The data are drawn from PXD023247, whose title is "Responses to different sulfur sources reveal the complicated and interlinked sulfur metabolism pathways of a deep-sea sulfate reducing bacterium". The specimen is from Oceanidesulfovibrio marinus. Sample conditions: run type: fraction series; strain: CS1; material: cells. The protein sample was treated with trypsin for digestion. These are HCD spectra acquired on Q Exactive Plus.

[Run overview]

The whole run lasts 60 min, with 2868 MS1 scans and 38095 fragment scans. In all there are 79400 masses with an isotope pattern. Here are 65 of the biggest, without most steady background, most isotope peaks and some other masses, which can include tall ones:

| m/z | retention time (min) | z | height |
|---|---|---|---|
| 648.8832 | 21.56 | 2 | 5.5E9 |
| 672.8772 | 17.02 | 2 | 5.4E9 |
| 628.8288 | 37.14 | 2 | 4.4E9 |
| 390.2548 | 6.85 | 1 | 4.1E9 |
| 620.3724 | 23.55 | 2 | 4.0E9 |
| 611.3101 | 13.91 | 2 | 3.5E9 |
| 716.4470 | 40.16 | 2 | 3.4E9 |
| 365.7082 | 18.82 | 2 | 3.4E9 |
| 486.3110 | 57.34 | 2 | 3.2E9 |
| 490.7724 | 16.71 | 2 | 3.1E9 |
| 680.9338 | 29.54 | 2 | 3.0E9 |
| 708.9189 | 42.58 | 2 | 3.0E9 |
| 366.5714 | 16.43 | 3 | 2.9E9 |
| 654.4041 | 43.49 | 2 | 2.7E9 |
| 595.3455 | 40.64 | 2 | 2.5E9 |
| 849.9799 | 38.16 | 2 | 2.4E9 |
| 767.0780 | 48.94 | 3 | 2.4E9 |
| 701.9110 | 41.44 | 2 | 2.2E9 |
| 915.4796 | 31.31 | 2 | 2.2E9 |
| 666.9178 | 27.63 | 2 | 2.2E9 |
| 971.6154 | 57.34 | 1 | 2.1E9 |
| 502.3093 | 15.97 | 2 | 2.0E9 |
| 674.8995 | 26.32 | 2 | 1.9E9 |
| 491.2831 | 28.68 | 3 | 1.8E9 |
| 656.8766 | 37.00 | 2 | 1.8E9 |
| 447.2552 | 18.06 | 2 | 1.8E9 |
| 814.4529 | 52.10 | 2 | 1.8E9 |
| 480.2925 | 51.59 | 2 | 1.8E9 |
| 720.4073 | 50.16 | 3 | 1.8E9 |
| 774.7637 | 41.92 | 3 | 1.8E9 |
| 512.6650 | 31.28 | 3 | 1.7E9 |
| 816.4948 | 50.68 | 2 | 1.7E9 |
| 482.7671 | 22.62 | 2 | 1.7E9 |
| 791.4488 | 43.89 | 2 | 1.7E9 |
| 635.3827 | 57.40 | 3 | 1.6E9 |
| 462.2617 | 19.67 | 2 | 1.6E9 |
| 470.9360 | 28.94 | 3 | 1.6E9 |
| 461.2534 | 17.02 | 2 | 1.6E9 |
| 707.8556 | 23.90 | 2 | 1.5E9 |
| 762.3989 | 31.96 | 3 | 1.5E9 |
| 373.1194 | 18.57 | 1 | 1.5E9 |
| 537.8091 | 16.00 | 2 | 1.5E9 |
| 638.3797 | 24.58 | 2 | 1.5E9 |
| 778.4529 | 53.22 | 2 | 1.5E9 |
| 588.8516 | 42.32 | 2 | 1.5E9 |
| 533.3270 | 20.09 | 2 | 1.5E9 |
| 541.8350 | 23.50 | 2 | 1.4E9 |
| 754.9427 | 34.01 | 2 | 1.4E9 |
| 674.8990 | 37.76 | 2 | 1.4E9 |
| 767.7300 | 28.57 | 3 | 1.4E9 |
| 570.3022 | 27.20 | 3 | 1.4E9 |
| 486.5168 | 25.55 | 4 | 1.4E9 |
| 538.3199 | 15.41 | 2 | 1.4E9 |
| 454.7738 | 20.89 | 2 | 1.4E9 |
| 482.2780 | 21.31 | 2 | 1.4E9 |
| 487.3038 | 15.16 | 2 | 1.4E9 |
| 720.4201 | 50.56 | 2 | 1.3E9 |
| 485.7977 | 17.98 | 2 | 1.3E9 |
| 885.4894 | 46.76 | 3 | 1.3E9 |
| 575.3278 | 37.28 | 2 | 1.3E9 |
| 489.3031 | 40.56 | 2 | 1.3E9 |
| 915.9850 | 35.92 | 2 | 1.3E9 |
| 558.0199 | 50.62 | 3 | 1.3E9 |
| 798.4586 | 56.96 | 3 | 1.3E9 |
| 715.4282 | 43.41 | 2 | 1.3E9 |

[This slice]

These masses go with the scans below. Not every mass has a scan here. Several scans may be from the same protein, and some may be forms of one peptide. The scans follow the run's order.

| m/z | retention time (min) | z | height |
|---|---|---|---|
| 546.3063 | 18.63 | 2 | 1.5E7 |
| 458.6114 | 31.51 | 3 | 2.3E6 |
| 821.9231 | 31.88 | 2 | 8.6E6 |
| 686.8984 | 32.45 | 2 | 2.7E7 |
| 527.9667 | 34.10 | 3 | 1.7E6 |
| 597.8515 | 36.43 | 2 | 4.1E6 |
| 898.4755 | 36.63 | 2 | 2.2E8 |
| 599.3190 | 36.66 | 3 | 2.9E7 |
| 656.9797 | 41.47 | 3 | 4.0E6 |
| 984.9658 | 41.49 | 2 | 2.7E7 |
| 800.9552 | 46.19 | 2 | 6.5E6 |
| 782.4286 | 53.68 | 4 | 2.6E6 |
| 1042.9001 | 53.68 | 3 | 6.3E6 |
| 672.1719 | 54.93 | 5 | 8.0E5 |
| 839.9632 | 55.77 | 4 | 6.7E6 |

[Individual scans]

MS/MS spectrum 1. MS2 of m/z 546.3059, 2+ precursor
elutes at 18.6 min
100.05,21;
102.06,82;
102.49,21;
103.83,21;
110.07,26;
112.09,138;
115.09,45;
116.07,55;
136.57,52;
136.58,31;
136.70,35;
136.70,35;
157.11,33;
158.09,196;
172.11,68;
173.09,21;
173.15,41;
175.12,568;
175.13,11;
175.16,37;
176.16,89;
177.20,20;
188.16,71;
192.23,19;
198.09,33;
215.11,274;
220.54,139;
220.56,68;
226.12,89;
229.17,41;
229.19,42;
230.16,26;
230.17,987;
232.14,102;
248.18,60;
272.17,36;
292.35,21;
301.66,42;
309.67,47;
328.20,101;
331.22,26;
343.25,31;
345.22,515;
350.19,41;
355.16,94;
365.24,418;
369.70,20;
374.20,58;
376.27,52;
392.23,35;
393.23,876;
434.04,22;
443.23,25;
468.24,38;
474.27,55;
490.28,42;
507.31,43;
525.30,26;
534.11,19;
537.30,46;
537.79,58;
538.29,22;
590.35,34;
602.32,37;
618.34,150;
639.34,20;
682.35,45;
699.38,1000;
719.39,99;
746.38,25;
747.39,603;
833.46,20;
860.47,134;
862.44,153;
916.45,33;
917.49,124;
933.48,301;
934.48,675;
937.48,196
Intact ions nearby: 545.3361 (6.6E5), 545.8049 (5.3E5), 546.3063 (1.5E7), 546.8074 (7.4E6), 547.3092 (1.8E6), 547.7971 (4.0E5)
Call: [+229.1629]-YPQEIGR
Chance of being right: 0.99
Peak identities: 102.06 [imm(E)]; 112.09 [imm(R-NH3)]; 157.11 [y1-H2O]; 158.09 [y1-NH3]; 175.12 [y1]; 215.11 [y2-NH3]; 226.12 [int(PQ)]; 230.17 [intact tag]; 232.14 [y2]; 328.20 [y3-NH3]; 345.22 [y3]; 350.19 [y6++]; 355.16 [int(PQE)]; 365.24 [a1]; 393.23 [b1]; 468.24 [int(PQEI)]; 474.27 [y4]; 490.28 [b2]; 537.30 [prec-H2O++]; 537.79 [prec-NH3++]; 590.35 [a3]; 602.32 [y5]; 618.34 [b3]; 682.35 [y6-NH3]; 699.38 [y6]; 719.39 [a4]; 747.39 [b4]; 860.47 [b5]; 917.49 [b6]

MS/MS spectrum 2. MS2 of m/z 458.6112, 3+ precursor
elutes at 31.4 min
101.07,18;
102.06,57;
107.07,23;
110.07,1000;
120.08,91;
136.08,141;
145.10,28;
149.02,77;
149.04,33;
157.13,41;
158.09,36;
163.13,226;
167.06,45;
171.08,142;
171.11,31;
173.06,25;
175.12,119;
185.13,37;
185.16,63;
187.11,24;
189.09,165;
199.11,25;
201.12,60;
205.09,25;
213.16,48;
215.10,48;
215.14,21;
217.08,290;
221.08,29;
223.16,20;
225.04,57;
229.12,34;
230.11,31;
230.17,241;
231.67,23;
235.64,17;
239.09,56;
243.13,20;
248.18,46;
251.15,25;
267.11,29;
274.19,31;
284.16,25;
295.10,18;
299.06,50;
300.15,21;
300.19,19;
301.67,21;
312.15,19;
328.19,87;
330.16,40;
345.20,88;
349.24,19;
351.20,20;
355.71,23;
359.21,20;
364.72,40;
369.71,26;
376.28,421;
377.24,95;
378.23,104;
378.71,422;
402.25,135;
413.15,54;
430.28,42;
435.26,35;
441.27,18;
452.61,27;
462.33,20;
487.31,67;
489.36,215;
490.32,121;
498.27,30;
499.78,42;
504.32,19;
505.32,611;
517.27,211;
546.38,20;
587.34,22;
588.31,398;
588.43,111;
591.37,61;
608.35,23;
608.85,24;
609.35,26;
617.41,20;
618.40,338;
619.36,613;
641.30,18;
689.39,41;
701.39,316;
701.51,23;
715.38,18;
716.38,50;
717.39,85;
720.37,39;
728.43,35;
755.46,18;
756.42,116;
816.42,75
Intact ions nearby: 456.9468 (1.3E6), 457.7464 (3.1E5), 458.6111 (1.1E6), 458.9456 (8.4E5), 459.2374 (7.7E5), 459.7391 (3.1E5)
Call: [+229.1629]-FIEHLEK[+229.1629]
Chance of being right: 0.99
Peak identities: 102.06 [imm(E)]; 110.07 [imm(H)]; 120.08 [imm(F)]; 215.14 [int(IE-CO)]; 223.16 [int(HL-CO)]; 230.17 [intact tag]; 243.13 [int(IE)]; 251.15 [int(HL)]; 267.11 [int(EH)]; 349.24 [a1]; 369.71 [b4-H2O++]; 376.28 [y1]; 377.24 [b1]; 378.23 [y4++]; 378.71 [b4++]; 435.26 [b5++]; 452.61 [prec-H2O+++]; 462.33 [a2]; 487.31 [y2-H2O]; 490.32 [b2]; 499.78 [b6++]; 505.32 [y2]; 591.37 [a3]; 618.40 [y3]; 619.36 [b3]; 728.43 [a4]; 755.46 [y4]; 756.42 [b4]

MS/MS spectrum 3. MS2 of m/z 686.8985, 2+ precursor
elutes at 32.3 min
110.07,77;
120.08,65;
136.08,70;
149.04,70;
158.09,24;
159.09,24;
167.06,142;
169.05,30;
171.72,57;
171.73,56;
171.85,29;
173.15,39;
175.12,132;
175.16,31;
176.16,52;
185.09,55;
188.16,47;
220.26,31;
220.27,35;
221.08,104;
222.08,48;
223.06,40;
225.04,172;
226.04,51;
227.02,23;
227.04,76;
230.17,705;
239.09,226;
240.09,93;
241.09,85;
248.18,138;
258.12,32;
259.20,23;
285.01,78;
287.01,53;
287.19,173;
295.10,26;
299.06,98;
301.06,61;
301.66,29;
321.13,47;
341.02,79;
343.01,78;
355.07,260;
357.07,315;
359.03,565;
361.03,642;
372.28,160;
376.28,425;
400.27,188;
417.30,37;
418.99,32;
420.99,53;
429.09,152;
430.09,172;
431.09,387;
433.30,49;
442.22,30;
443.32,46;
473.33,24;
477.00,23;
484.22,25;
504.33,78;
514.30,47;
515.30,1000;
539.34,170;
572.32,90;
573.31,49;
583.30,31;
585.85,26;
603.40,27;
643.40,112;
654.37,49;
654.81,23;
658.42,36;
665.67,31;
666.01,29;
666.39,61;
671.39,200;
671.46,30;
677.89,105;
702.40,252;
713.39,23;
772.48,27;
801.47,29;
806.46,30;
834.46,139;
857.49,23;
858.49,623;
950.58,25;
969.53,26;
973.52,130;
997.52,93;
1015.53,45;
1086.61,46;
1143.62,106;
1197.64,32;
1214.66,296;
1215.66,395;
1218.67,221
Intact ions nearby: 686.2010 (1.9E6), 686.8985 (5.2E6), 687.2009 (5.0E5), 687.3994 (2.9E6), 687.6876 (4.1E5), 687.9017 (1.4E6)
Call: [+229.1629]-GIDGVYYK[+229.1629]
Chance of being right: 0.99
Peak identities: 136.08 [imm(Y)]; 230.17 [intact tag]; 259.20 [a1]; 287.19 [b1]; 372.28 [a2]; 376.28 [y1]; 400.27 [b2]; 515.30 [b3]; 539.34 [y2]; 572.32 [b4]; 643.40 [a5]; 671.39 [b5]; 677.89 [prec-H2O++]; 702.40 [y3]; 801.47 [y4]; 806.46 [a6]; 834.46 [b6]; 858.49 [y5]; 969.53 [a7]; 973.52 [y6]; 997.52 [b7]; 1086.61 [y7]

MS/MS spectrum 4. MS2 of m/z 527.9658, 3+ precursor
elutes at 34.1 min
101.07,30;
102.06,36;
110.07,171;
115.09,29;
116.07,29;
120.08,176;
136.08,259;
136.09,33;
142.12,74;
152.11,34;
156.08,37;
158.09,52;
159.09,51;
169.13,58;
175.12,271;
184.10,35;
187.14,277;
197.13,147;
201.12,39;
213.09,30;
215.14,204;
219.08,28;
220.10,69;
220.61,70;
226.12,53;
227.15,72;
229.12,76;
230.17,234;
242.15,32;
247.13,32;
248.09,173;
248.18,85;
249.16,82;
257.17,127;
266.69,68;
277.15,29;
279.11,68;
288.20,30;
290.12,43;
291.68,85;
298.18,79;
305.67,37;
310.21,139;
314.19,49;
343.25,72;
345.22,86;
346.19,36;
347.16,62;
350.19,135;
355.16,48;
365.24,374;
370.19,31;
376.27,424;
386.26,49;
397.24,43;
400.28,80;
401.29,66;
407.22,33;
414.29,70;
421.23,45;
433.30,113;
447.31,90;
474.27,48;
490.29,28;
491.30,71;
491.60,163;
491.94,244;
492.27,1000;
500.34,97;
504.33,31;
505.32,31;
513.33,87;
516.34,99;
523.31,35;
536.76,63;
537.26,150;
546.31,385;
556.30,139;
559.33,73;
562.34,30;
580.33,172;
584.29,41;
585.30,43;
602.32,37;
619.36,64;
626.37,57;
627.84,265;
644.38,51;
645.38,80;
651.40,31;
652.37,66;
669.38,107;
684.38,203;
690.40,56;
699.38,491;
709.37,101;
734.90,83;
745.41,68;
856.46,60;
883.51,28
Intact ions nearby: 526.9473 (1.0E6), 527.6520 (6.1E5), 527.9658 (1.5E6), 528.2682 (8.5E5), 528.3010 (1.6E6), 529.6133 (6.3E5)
Compared with scan 1, the neutral mass is about 490.28 Da heavier. The peaks in common include scan 1's y1, y3, y4, y5, y6 and y6++. Shifted by that mass: scan 1's b1 to 883.51 (b5 here).
Call: [+229.1629]-LTLYYPQEIGR
Chance of being right: 0.90
Peak identities: 101.07 [imm(Q)]; 102.06 [imm(E)]; 136.08 [imm(Y)]; 158.09 [y1-NH3]; 175.12 [y1]; 230.17 [intact tag]; 343.25 [b1]; 345.22 [y3]; 350.19 [y6++]; 474.27 [y4]; 585.30 [y5-NH3]; 602.32 [y5]; 699.38 [y6]; 883.51 [b5]

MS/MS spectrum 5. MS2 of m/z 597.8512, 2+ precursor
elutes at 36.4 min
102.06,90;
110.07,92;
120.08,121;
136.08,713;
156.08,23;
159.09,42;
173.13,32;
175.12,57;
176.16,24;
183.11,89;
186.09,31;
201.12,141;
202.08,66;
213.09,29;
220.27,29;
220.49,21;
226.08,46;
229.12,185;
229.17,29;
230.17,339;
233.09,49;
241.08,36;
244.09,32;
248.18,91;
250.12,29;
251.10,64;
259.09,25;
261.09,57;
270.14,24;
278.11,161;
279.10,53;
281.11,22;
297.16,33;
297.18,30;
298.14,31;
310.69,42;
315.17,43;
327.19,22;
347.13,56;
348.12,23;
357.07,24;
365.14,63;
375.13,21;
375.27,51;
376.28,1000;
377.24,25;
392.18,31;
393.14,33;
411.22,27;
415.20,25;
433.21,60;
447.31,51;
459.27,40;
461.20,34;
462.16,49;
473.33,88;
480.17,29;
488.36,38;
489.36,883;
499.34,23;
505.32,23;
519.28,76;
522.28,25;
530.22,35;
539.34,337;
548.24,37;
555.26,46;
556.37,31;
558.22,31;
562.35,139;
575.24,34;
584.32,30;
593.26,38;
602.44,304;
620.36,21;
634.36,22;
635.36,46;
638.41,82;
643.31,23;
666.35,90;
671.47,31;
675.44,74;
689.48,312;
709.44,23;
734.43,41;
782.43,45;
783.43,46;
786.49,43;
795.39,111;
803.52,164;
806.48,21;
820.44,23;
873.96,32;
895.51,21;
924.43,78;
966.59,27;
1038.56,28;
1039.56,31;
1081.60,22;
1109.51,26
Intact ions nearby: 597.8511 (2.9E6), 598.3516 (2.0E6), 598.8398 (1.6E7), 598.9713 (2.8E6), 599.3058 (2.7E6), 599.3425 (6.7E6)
Call: LDYNSLLK[+229.1629]
Chance of being right: 0.99
Peak identities: 136.08 [imm(Y)]; 201.12 [a2]; 202.08 [int(NS)]; 229.12 [b2]; 230.17 [intact tag]; 250.12 [int(YN-CO)]; 251.10 [int(DY-CO)]; 278.11 [int(YN)]; 279.10 [int(DY)]; 297.16 [int(NSL-H2O)]; 315.17 [int(NSL)]; 347.13 [int(YNS-H2O)]; 365.14 [int(YNS)]; 376.28 [y1]; 392.18 [b3]; 393.14 [int(DYN)]; 480.17 [int(DYNS)]; 489.36 [y2]; 575.24 [b5-H2O]; 593.26 [b5]; 602.44 [y3]; 671.47 [y4-H2O]; 689.48 [y4]; 786.49 [y5-NH3]; 803.52 [y5]; 966.59 [y6]

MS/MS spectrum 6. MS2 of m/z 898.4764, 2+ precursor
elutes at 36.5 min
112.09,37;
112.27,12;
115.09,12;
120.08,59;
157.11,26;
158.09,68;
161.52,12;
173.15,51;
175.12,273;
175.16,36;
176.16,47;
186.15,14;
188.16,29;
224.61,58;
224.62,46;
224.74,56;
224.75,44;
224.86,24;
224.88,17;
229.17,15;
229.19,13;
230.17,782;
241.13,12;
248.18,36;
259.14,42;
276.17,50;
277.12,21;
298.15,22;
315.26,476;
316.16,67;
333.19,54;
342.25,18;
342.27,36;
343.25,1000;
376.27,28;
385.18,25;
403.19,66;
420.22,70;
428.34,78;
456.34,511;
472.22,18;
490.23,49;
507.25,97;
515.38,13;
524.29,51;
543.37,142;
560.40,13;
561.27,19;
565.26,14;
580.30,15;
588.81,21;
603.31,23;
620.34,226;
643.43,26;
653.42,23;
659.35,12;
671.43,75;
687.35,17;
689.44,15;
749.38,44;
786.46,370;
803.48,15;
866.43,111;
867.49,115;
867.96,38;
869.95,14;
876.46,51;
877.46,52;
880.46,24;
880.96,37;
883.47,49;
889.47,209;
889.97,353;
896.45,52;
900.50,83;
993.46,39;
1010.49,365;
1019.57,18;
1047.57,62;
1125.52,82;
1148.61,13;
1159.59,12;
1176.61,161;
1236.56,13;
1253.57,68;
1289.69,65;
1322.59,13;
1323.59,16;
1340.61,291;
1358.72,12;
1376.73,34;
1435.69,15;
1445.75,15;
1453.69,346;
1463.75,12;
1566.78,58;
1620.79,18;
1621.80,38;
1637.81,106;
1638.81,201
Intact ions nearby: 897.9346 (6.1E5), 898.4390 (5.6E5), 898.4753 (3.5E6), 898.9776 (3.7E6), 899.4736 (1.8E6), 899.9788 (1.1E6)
Call: [+229.1629]-IISQDNFELSSGTR
Chance of being right: 0.99
Peak identities: 112.09 [imm(R-NH3)]; 120.08 [imm(F)]; 157.11 [y1-H2O]; 158.09 [y1-NH3]; 175.12 [y1]; 230.17 [intact tag]; 259.14 [y2-NH3]; 276.17 [y2]; 277.12 [int(FE)]; 315.26 [a1]; 316.16 [y3-NH3]; 333.19 [y3]; 343.25 [b1]; 403.19 [y4-NH3]; 420.22 [y4]; 428.34 [a2]; 456.34 [b2]; 490.23 [y5-NH3]; 507.25 [y5]; 515.38 [a3]; 543.37 [b3]; 603.31 [y6-NH3]; 620.34 [y6]; 643.43 [a4]; 653.42 [b4-H2O]; 671.43 [b4]; 749.38 [y7]; 786.46 [b5]; 883.47 [b6-NH3]; 889.47 [prec-H2O++]; 889.97 [prec-NH3++]; 896.45 [y8]; 900.50 [b6]; 993.46 [y9-NH3]; 1010.49 [y9]; 1019.57 [a7]; 1047.57 [b7]; 1125.52 [y10]; 1148.61 [a8]; 1176.61 [b8]; 1253.57 [y11]; 1289.69 [b9]; 1322.59 [y12-H2O]; 1323.59 [y12-NH3]; 1340.61 [y12]; 1358.72 [b10-H2O]; 1376.73 [b10]; 1435.69 [y13-H2O]; 1445.75 [b11-H2O]; 1453.69 [y13]; 1463.75 [b11]

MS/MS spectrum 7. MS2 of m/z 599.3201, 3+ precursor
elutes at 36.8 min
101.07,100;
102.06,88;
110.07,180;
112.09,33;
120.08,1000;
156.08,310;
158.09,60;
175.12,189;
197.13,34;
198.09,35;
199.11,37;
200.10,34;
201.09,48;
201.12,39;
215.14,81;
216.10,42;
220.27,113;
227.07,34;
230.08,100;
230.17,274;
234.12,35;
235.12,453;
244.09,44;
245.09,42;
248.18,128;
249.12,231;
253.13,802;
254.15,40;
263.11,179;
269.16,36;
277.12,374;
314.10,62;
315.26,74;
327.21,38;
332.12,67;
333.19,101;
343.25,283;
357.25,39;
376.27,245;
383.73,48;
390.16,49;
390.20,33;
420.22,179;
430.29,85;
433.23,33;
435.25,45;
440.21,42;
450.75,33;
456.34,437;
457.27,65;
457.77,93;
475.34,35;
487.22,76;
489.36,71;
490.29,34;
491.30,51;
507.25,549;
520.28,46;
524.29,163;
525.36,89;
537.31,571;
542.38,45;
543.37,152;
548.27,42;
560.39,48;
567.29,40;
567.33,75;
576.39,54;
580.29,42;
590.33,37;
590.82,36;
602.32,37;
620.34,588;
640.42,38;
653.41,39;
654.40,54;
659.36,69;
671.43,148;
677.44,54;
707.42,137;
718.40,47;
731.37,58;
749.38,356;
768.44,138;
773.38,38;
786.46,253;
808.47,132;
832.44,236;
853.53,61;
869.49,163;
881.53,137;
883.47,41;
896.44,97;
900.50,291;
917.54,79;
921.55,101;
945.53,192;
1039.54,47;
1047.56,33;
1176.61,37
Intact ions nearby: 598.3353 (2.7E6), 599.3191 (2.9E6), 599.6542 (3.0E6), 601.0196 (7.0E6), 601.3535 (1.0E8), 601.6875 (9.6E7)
Same neutral mass as scan 6, at another charge and at about the same time. Shared peaks include scan 6's b8, y1, y3, y4, y5, y6, y7 and y8.
Call: [+229.1629]-IISQDNFELSSGTR
Chance of being right: 0.99
Peak identities: 101.07 [imm(Q)]; 102.06 [imm(E)]; 112.09 [imm(R-NH3)]; 120.08 [imm(F)]; 158.09 [y1-NH3]; 175.12 [y1]; 198.09 [int(SQ-H2O)]; 201.12 [int(IS)]; 216.10 [int(SQ)]; 230.08 [int(DN)]; 230.17 [intact tag]; 244.09 [int(QD)]; 249.12 [int(FE-CO)]; 277.12 [int(FE)]; 315.26 [a1]; 333.19 [y3]; 343.25 [b1]; 390.20 [int(FEL)]; 420.22 [y4]; 440.21 [y8-NH3++]; 456.34 [b2]; 507.25 [y5]; 525.36 [b3-H2O]; 543.37 [b3]; 602.32 [y6-H2O]; 620.34 [y6]; 653.41 [b4-H2O]; 654.40 [b4-NH3]; 671.43 [b4]; 731.37 [y7-H2O]; 749.38 [y7]; 768.44 [b5-H2O]; 786.46 [b5]; 883.47 [b6-NH3]; 896.44 [y8]; 900.50 [b6]; 1047.56 [b7]; 1176.61 [b8]

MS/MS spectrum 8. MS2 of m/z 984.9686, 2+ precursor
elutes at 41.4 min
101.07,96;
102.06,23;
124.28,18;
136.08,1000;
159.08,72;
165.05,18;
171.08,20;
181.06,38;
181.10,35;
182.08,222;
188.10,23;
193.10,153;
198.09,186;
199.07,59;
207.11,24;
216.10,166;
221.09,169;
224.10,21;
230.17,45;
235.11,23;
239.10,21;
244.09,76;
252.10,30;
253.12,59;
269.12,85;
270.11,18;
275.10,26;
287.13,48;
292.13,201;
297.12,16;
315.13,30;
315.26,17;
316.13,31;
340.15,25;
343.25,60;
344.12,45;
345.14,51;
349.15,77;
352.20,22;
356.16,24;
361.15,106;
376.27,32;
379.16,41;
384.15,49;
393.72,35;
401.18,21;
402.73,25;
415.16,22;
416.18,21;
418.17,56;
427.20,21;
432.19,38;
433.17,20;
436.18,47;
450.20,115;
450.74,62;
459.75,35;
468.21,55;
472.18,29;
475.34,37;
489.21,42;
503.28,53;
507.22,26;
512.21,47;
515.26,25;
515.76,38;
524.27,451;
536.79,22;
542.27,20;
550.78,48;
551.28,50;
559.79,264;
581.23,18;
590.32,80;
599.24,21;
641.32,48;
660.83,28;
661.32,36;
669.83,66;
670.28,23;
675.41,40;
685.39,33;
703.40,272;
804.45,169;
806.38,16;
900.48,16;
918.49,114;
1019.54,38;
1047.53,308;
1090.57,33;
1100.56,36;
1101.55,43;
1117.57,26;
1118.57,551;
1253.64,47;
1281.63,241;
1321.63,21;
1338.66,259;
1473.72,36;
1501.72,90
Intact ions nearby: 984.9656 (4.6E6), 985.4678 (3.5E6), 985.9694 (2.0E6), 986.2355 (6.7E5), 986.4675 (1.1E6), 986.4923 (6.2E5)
Call: [+229.1629]-IC[+57.0215]SITNEAYGYQSAY
Chance of being right: 0.99
Peak identities: 101.07 [imm(Q)]; 102.06 [imm(E)]; 136.08 [imm(Y)]; 159.08 [int(SA)]; 182.08 [y1]; 188.10 [int(TN-CO)]; 193.10 [int(YG-CO)]; 198.09 [int(TN-H2O)]; 216.10 [int(TN)]; 221.09 [int(YG)]; 230.17 [intact tag]; 235.11 [y2-H2O]; 244.09 [int(NE)]; 253.12 [y2]; 269.12 [int(QSA-H2O)]; 287.13 [int(QSA)]; 292.13 [int(YQ)]; 297.12 [int(NEA-H2O)]; 315.13 [int(NEA)]; 315.26 [a1]; 340.15 [y3]; 343.25 [b1]; 345.14 [int(TNE)]; 349.15 [int(GYQ)]; 361.15 [int(YQS-H2O)]; 379.16 [int(YQS)]; 384.15 [int(YGY)]; 416.18 [int(TNEA)]; 436.18 [int(GYQS)]; 450.20 [y4-H2O]; 468.21 [y4]; 503.28 [b2]; 512.21 [int(YGYQ)]; 590.32 [b3]; 670.28 [y6-H2O]; 675.41 [a4]; 685.39 [b4-H2O]; 703.40 [b4]; 804.45 [b5]; 900.48 [b6-H2O]; 918.49 [b6]; 1019.54 [a7]; 1047.53 [b7]; 1090.57 [a8]; 1100.56 [b8-H2O]; 1101.55 [b8-NH3]; 1118.57 [b8]; 1253.64 [a9]; 1281.63 [b9]; 1321.63 [b10-NH3]; 1338.66 [b10]; 1473.72 [a11]; 1501.72 [b11]

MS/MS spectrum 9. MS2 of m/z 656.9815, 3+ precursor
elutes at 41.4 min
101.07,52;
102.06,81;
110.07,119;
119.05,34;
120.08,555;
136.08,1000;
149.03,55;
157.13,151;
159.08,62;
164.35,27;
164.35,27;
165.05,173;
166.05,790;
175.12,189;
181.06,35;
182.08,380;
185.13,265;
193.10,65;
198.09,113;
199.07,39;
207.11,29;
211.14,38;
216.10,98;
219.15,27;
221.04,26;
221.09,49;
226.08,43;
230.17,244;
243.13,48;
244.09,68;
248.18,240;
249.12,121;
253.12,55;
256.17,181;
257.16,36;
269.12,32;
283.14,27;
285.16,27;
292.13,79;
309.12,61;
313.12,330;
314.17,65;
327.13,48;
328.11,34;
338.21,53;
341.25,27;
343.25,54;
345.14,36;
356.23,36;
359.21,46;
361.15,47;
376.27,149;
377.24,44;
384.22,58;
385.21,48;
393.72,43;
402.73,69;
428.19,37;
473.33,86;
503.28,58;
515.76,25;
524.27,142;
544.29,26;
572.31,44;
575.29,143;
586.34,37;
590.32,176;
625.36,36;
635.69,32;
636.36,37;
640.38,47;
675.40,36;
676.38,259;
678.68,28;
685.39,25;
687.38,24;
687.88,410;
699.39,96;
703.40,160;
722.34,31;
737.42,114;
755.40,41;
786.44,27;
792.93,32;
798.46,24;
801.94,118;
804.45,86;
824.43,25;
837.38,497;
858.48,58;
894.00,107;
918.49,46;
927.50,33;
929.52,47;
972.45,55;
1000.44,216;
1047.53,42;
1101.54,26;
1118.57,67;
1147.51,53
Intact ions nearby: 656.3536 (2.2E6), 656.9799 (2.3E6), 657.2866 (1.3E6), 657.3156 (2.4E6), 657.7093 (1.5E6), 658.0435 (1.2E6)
Same neutral mass as scan 8, in a different charge state and at about the same time. The peaks in common include that scan's b3, b4, b5, b6, b7, b8, y1 and y2.
Call: [+229.1629]-IC[+57.0215]SITNEAYGYQSAY
Chance of being right: 0.98
Peak identities: 101.07 [imm(Q)]; 102.06 [imm(E)]; 136.08 [imm(Y)]; 182.08 [y1]; 230.17 [intact tag]; 253.12 [y2]; 292.13 [int(AYG)]; 327.13 [int(TNE-H2O)]; 343.25 [b1]; 345.14 [int(TNE)]; 503.28 [b2]; 572.31 [b3-H2O]; 590.32 [b3]; 675.40 [a4]; 685.39 [b4-H2O]; 703.40 [b4]; 786.44 [b5-H2O]; 804.45 [b5]; 918.49 [b6]; 1047.53 [b7]; 1101.54 [b8-NH3]; 1118.57 [b8]

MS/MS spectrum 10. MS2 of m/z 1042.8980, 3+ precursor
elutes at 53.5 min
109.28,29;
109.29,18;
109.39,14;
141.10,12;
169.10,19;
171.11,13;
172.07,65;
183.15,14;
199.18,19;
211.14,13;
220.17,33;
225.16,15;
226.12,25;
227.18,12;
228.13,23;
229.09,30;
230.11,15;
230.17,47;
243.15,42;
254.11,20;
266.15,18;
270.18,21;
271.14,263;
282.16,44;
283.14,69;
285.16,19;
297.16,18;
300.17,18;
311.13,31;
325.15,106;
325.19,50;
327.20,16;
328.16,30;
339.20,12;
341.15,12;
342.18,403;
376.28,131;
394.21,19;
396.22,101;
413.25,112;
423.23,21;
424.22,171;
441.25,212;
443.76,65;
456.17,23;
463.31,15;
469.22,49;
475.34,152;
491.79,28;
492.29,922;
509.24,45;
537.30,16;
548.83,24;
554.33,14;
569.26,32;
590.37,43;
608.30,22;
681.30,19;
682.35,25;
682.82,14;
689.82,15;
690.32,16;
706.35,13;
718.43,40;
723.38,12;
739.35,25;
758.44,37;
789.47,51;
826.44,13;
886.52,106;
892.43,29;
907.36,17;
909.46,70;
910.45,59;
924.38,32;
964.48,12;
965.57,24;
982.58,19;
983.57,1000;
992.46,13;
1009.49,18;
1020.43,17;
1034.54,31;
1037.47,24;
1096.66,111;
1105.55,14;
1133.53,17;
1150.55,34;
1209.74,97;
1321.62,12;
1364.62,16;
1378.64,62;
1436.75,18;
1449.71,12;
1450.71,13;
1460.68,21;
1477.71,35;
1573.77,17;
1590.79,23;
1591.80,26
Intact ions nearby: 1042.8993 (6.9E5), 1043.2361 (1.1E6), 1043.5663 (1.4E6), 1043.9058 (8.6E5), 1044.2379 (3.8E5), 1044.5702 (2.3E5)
Call: NGVAVPANWPDNELIGNGVIIPPAQDVK[+229.1629]
Chance of being right: 0.99
Peak identities: 141.10 [int(PA-CO)]; 169.10 [int(PA)]; 171.11 [int(VA)]; 172.07 [b2]; 183.15 [int(IP-CO)]; 199.18 [int(LI-CO)]; 211.14 [int(IP)]; 227.18 [int(LI)]; 228.13 [int(GVA)]; 229.09 [int(GNG)]; 230.17 [intact tag]; 243.15 [a3]; 254.11 [b3-NH3]; 266.15 [int(PPA)]; 270.18 [int(VAV)]; 271.14 [b3]; 283.14 [int(PAN)]; 285.16 [int(IGN)]; 297.16 [int(PAQ)]; 325.15 [b4-NH3]; 327.20 [int(GVAV)]; 328.16 [int(GNGV)]; 339.20 [int(AVPA)]; 342.18 [b4]; 376.28 [y1]; 394.21 [int(PPAQ)]; 413.25 [a5]; 423.23 [b5-H2O]; 424.22 [b5-NH3]; 441.25 [b5]; 443.76 [y6++]; 456.17 [int(PDNE)]; 469.22 [int(PANW)]; 475.34 [y2]; 492.29 [y7++]; 509.24 [int(PPAQD)]; 548.83 [y8++]; 569.26 [int(PDNEL)]; 590.37 [y3]; 608.30 [int(PPAQDV)]; 681.30 [int(PANWPD)]; 706.35 [b8-NH3]; 718.43 [y4]; 723.38 [b8]; 789.47 [y5]; 886.52 [y6]; 892.43 [b9-NH3]; 909.46 [b9]; 965.57 [y7-H2O]; 983.57 [y7]; 1096.66 [y8]; 1209.74 [y9]; 1364.62 [b13]; 1449.71 [a14]; 1450.71 [a14 isotope]; 1460.68 [b14-NH3]; 1477.71 [b14]; 1573.77 [b15-NH3]; 1590.79 [b15]; 1591.80 [b15 isotope]

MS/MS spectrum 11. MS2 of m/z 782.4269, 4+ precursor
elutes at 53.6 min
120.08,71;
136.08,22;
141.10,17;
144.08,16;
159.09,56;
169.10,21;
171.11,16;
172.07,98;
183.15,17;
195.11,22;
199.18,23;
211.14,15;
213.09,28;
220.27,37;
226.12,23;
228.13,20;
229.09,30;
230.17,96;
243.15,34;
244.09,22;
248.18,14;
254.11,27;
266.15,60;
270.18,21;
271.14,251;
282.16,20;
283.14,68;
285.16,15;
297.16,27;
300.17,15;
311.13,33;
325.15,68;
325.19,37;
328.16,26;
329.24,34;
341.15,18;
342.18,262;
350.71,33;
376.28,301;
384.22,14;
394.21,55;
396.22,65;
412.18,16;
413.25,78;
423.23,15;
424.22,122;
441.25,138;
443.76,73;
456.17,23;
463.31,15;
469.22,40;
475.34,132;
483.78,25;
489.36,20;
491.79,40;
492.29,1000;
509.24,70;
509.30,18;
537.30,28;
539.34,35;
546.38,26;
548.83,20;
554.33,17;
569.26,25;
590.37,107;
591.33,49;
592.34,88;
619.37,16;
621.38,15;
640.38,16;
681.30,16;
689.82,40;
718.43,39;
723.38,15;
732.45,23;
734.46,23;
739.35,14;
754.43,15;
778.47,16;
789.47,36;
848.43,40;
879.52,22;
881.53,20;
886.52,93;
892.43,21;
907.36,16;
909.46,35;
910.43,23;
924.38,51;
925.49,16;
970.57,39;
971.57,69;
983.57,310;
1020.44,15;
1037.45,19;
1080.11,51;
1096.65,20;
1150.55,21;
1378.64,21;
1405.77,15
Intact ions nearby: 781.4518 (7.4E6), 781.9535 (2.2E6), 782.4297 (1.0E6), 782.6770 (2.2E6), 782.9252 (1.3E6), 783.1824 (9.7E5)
The same neutral mass as scan 10, in a different charge state and at about the same time. The peaks in common include that scan's y4, y5, y6, y6++, y7, y7++, y8 and y8++.
Call: NGVAVPANWPDNELIGNGVIIPPAQDVK[+229.1629]
Chance of being right: 0.99
Peak identities: 141.10 [int(PA-CO)]; 144.08 [a2]; 159.09 [imm(W)]; 169.10 [int(PA)]; 171.11 [int(VA)]; 172.07 [b2]; 183.15 [int(IP-CO)]; 195.11 [int(PP)]; 211.14 [int(IP)]; 213.09 [int(PD)]; 228.13 [int(GVA)]; 229.09 [int(GNG)]; 230.17 [intact tag]; 243.15 [a3]; 244.09 [int(NE)]; 254.11 [b3-NH3]; 266.15 [int(PPA)]; 270.18 [int(VAV)]; 271.14 [b3]; 283.14 [int(PAN)]; 285.16 [int(IGN)]; 297.16 [int(PAQ)]; 325.15 [b4-NH3]; 328.16 [int(GNGV)]; 342.18 [b4]; 350.71 [y4-H2O++]; 376.28 [y1]; 384.22 [int(NGVI)]; 394.21 [int(PPAQ)]; 412.18 [int(PAQD)]; 413.25 [a5]; 423.23 [b5-H2O]; 424.22 [b5-NH3]; 441.25 [b5]; 443.76 [y6++]; 456.17 [int(PDNE)]; 469.22 [int(PANW)]; 475.34 [y2]; 483.78 [y7-NH3++]; 492.29 [y7++]; 509.24 [int(PPAQD)]; 548.83 [y8++]; 569.26 [int(PDNEL)]; 590.37 [y3]; 681.30 [int(PANWPD)]; 718.43 [y4]; 723.38 [b8]; 789.47 [y5]; 886.52 [y6]; 892.43 [b9-NH3]; 909.46 [b9]; 983.57 [y7]; 1096.65 [y8]

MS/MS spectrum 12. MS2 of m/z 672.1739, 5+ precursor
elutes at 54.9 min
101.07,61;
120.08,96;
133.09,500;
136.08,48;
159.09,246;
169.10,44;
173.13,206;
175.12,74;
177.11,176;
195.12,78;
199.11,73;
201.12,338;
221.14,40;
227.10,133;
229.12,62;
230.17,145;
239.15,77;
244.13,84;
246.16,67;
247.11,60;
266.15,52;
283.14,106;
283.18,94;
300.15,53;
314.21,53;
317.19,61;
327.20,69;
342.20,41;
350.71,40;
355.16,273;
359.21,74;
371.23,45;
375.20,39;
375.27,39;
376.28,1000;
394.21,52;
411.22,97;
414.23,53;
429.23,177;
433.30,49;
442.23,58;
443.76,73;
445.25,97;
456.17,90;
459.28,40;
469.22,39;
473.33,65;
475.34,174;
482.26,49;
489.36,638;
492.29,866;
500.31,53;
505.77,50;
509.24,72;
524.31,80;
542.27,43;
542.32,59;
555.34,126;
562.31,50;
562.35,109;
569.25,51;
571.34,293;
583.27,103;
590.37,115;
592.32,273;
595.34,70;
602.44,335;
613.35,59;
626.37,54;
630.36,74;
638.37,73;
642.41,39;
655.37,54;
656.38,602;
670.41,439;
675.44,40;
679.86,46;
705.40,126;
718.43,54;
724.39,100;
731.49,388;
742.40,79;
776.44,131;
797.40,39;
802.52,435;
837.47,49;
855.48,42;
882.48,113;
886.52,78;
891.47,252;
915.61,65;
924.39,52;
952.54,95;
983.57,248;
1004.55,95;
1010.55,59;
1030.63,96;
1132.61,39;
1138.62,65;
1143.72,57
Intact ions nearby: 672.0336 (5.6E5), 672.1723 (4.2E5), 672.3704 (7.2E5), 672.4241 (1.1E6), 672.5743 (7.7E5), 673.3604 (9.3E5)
Relative to scan 11, the neutral mass is about 230.15 Da heavier. Recurring here: that scan's y1, y2, y3, y4, y6, y6++, y7 and y7++.
Call: [+229.1629]-NGVAVPANWPDNELIGN[+0.9840]GVIIPPAQDVK[+229.1629]
Chance of being right: 0.55
Other candidates: [+229.1629]-NGVAVPANWPDNELIGNGVIIPPAQDVK[+229.1629] via the M+1 peak 0.30; none of these 0.15
Peak identities (top candidate): 101.07 [imm(Q)]; 159.09 [imm(W)]; 230.17 [intact tag]; 266.15 [int(PPA)]; 283.14 [int(PAN)]; 327.20 [int(GVAV)]; 350.71 [y4-H2O++]; 376.28 [y1]; 394.21 [int(PPAQ)]; 443.76 [y6++]; 456.17 [int(PDNE)]; 469.22 [int(PANW)]; 475.34 [y2]; 492.29 [y7++]; 500.31 [b3]; 509.24 [int(PPAQD)]; 569.25 [int(PDNEL)]; 571.34 [b4]; 590.37 [y3]; 642.41 [a5]; 670.41 [b5]; 718.43 [y4]; 886.52 [y6]; 952.54 [b8]; 983.57 [y7]; 1138.62 [b9]

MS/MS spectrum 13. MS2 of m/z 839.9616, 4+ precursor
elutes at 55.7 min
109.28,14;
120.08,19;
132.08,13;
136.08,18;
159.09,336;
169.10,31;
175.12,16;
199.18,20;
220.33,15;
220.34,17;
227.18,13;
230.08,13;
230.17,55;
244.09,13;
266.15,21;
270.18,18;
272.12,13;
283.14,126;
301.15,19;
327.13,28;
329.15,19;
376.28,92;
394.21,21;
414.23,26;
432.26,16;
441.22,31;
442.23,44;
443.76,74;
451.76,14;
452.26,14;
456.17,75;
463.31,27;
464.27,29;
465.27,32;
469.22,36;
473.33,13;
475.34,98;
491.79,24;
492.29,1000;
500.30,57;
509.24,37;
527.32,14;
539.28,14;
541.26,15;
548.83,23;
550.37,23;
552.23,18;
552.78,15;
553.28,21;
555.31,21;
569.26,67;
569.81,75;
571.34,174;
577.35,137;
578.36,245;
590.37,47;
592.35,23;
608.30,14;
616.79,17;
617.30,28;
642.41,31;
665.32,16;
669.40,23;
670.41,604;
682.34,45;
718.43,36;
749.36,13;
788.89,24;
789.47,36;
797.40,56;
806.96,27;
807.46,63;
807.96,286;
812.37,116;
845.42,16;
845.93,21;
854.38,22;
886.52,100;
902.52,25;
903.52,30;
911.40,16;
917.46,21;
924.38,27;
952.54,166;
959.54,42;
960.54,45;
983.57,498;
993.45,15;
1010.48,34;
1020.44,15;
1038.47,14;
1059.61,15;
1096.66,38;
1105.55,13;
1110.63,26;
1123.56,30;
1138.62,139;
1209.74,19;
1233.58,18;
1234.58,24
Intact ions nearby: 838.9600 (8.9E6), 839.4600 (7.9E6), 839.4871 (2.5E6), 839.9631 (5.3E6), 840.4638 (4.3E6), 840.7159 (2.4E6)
Against scan 11, the neutral mass is about 230.14 Da heavier. Recurring here: scan 11's y4, y5, y6, y6++, y7, y7++, y8 and y8++.
Call: [+229.1629]-NGVAVPANWPDNELIGN[+0.9840]GVIIPPAQDVK[+229.1629]
Chance of being right: 0.85
Other candidates: none of these 0.15
Peak identities: 159.09 [imm(W)]; 169.10 [int(PA)]; 199.18 [int(LI-CO)]; 227.18 [int(LI)]; 230.08 [int(DN)]; 230.17 [intact tag]; 244.09 [int(NE)]; 266.15 [int(PPA)]; 270.18 [int(VAV)]; 272.12 [int(N[+0.9840]GV)]; 283.14 [int(PAN)]; 327.13 [int(PDN)]; 329.15 [int(GN[+0.9840]GV)]; 376.28 [y1]; 394.21 [int(PPAQ)]; 443.76 [y6++]; 456.17 [int(PDNE)]; 469.22 [int(PANW)]; 475.34 [y2]; 492.29 [y7++]; 500.30 [b3]; 509.24 [int(PPAQD)]; 548.83 [y8++]; 569.26 [int(PDNEL)]; 571.34 [b4]; 590.37 [y3]; 608.30 [int(PPAQDV)]; 642.41 [a5]; 670.41 [b5]; 682.34 [int(PDNELI)]; 718.43 [y4]; 789.47 [y5]; 886.52 [y6]; 952.54 [b8]; 983.57 [y7]; 1096.66 [y8]; 1110.63 [a9]; 1138.62 [b9]; 1209.74 [y9]

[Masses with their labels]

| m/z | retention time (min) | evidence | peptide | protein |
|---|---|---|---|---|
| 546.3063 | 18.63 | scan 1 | [+229.1629]-YPQEIGR | Peroxiredoxin (A0A6P1ZPG7) |
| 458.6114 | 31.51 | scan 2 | [+229.1629]-FIEHLEK[+229.1629] | Class I SAM-dependent methyltransferase (A0ABX6NHS8) |
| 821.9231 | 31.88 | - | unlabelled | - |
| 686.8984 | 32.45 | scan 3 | [+229.1629]-GIDGVYYK[+229.1629] | Class I SAM-dependent methyltransferase (A0ABX6NHS8) |
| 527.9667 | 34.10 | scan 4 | [+229.1629]-LTLYYPQEIGR | Peroxiredoxin (A0A6P1ZPG7) |
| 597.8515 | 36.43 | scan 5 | LDYNSLLK[+229.1629] | Class I SAM-dependent methyltransferase (A0ABX6NHS8) |
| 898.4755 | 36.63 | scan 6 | [+229.1629]-IISQDNFELSSGTR | Class I SAM-dependent methyltransferase (A0ABX6NHS8) |
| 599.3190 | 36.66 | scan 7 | [+229.1629]-IISQDNFELSSGTR | Class I SAM-dependent methyltransferase (A0ABX6NHS8) |
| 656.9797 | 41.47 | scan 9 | [+229.1629]-IC[+57.0215]SITNEAYGYQSAY | Class I SAM-dependent methyltransferase (A0ABX6NHS8) |
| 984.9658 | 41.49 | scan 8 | [+229.1629]-IC[+57.0215]SITNEAYGYQSAY | Class I SAM-dependent methyltransferase (A0ABX6NHS8) |
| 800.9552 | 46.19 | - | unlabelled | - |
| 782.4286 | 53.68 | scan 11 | NGVAVPANWPDNELIGNGVIIPPAQDVK[+229.1629] | Peroxiredoxin (A0A6P1ZPG7) |
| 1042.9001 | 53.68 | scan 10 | NGVAVPANWPDNELIGNGVIIPPAQDVK[+229.1629] | Peroxiredoxin (A0A6P1ZPG7) |
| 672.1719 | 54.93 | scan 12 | [+229.1629]-NGVAVPANWPDNELIGN[+0.9840]GVIIPPAQDVK[+229.1629] (uncertain) | Peroxiredoxin (A0A6P1ZPG7) |
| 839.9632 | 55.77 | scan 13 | [+229.1629]-NGVAVPANWPDNELIGN[+0.9840]GVIIPPAQDVK[+229.1629] | Peroxiredoxin (A0A6P1ZPG7) |

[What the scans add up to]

- Scans 1, 4, 10, 11, 12 and 13: 3 peptides of Peroxiredoxin (DQK91_00535, A0A6P1ZPG7). These scans cover residues 138-148 and 166-193 of its 216 residues.
- Scans 2, 3, 5, 6, 7, 8 and 9: 5 peptides of Class I SAM-dependent methyltransferase (E8L03_13100, A0ABX6NHS8). These scans cover residues 35-42, 93-114, 273-279 and 283-297 of its 302 residues.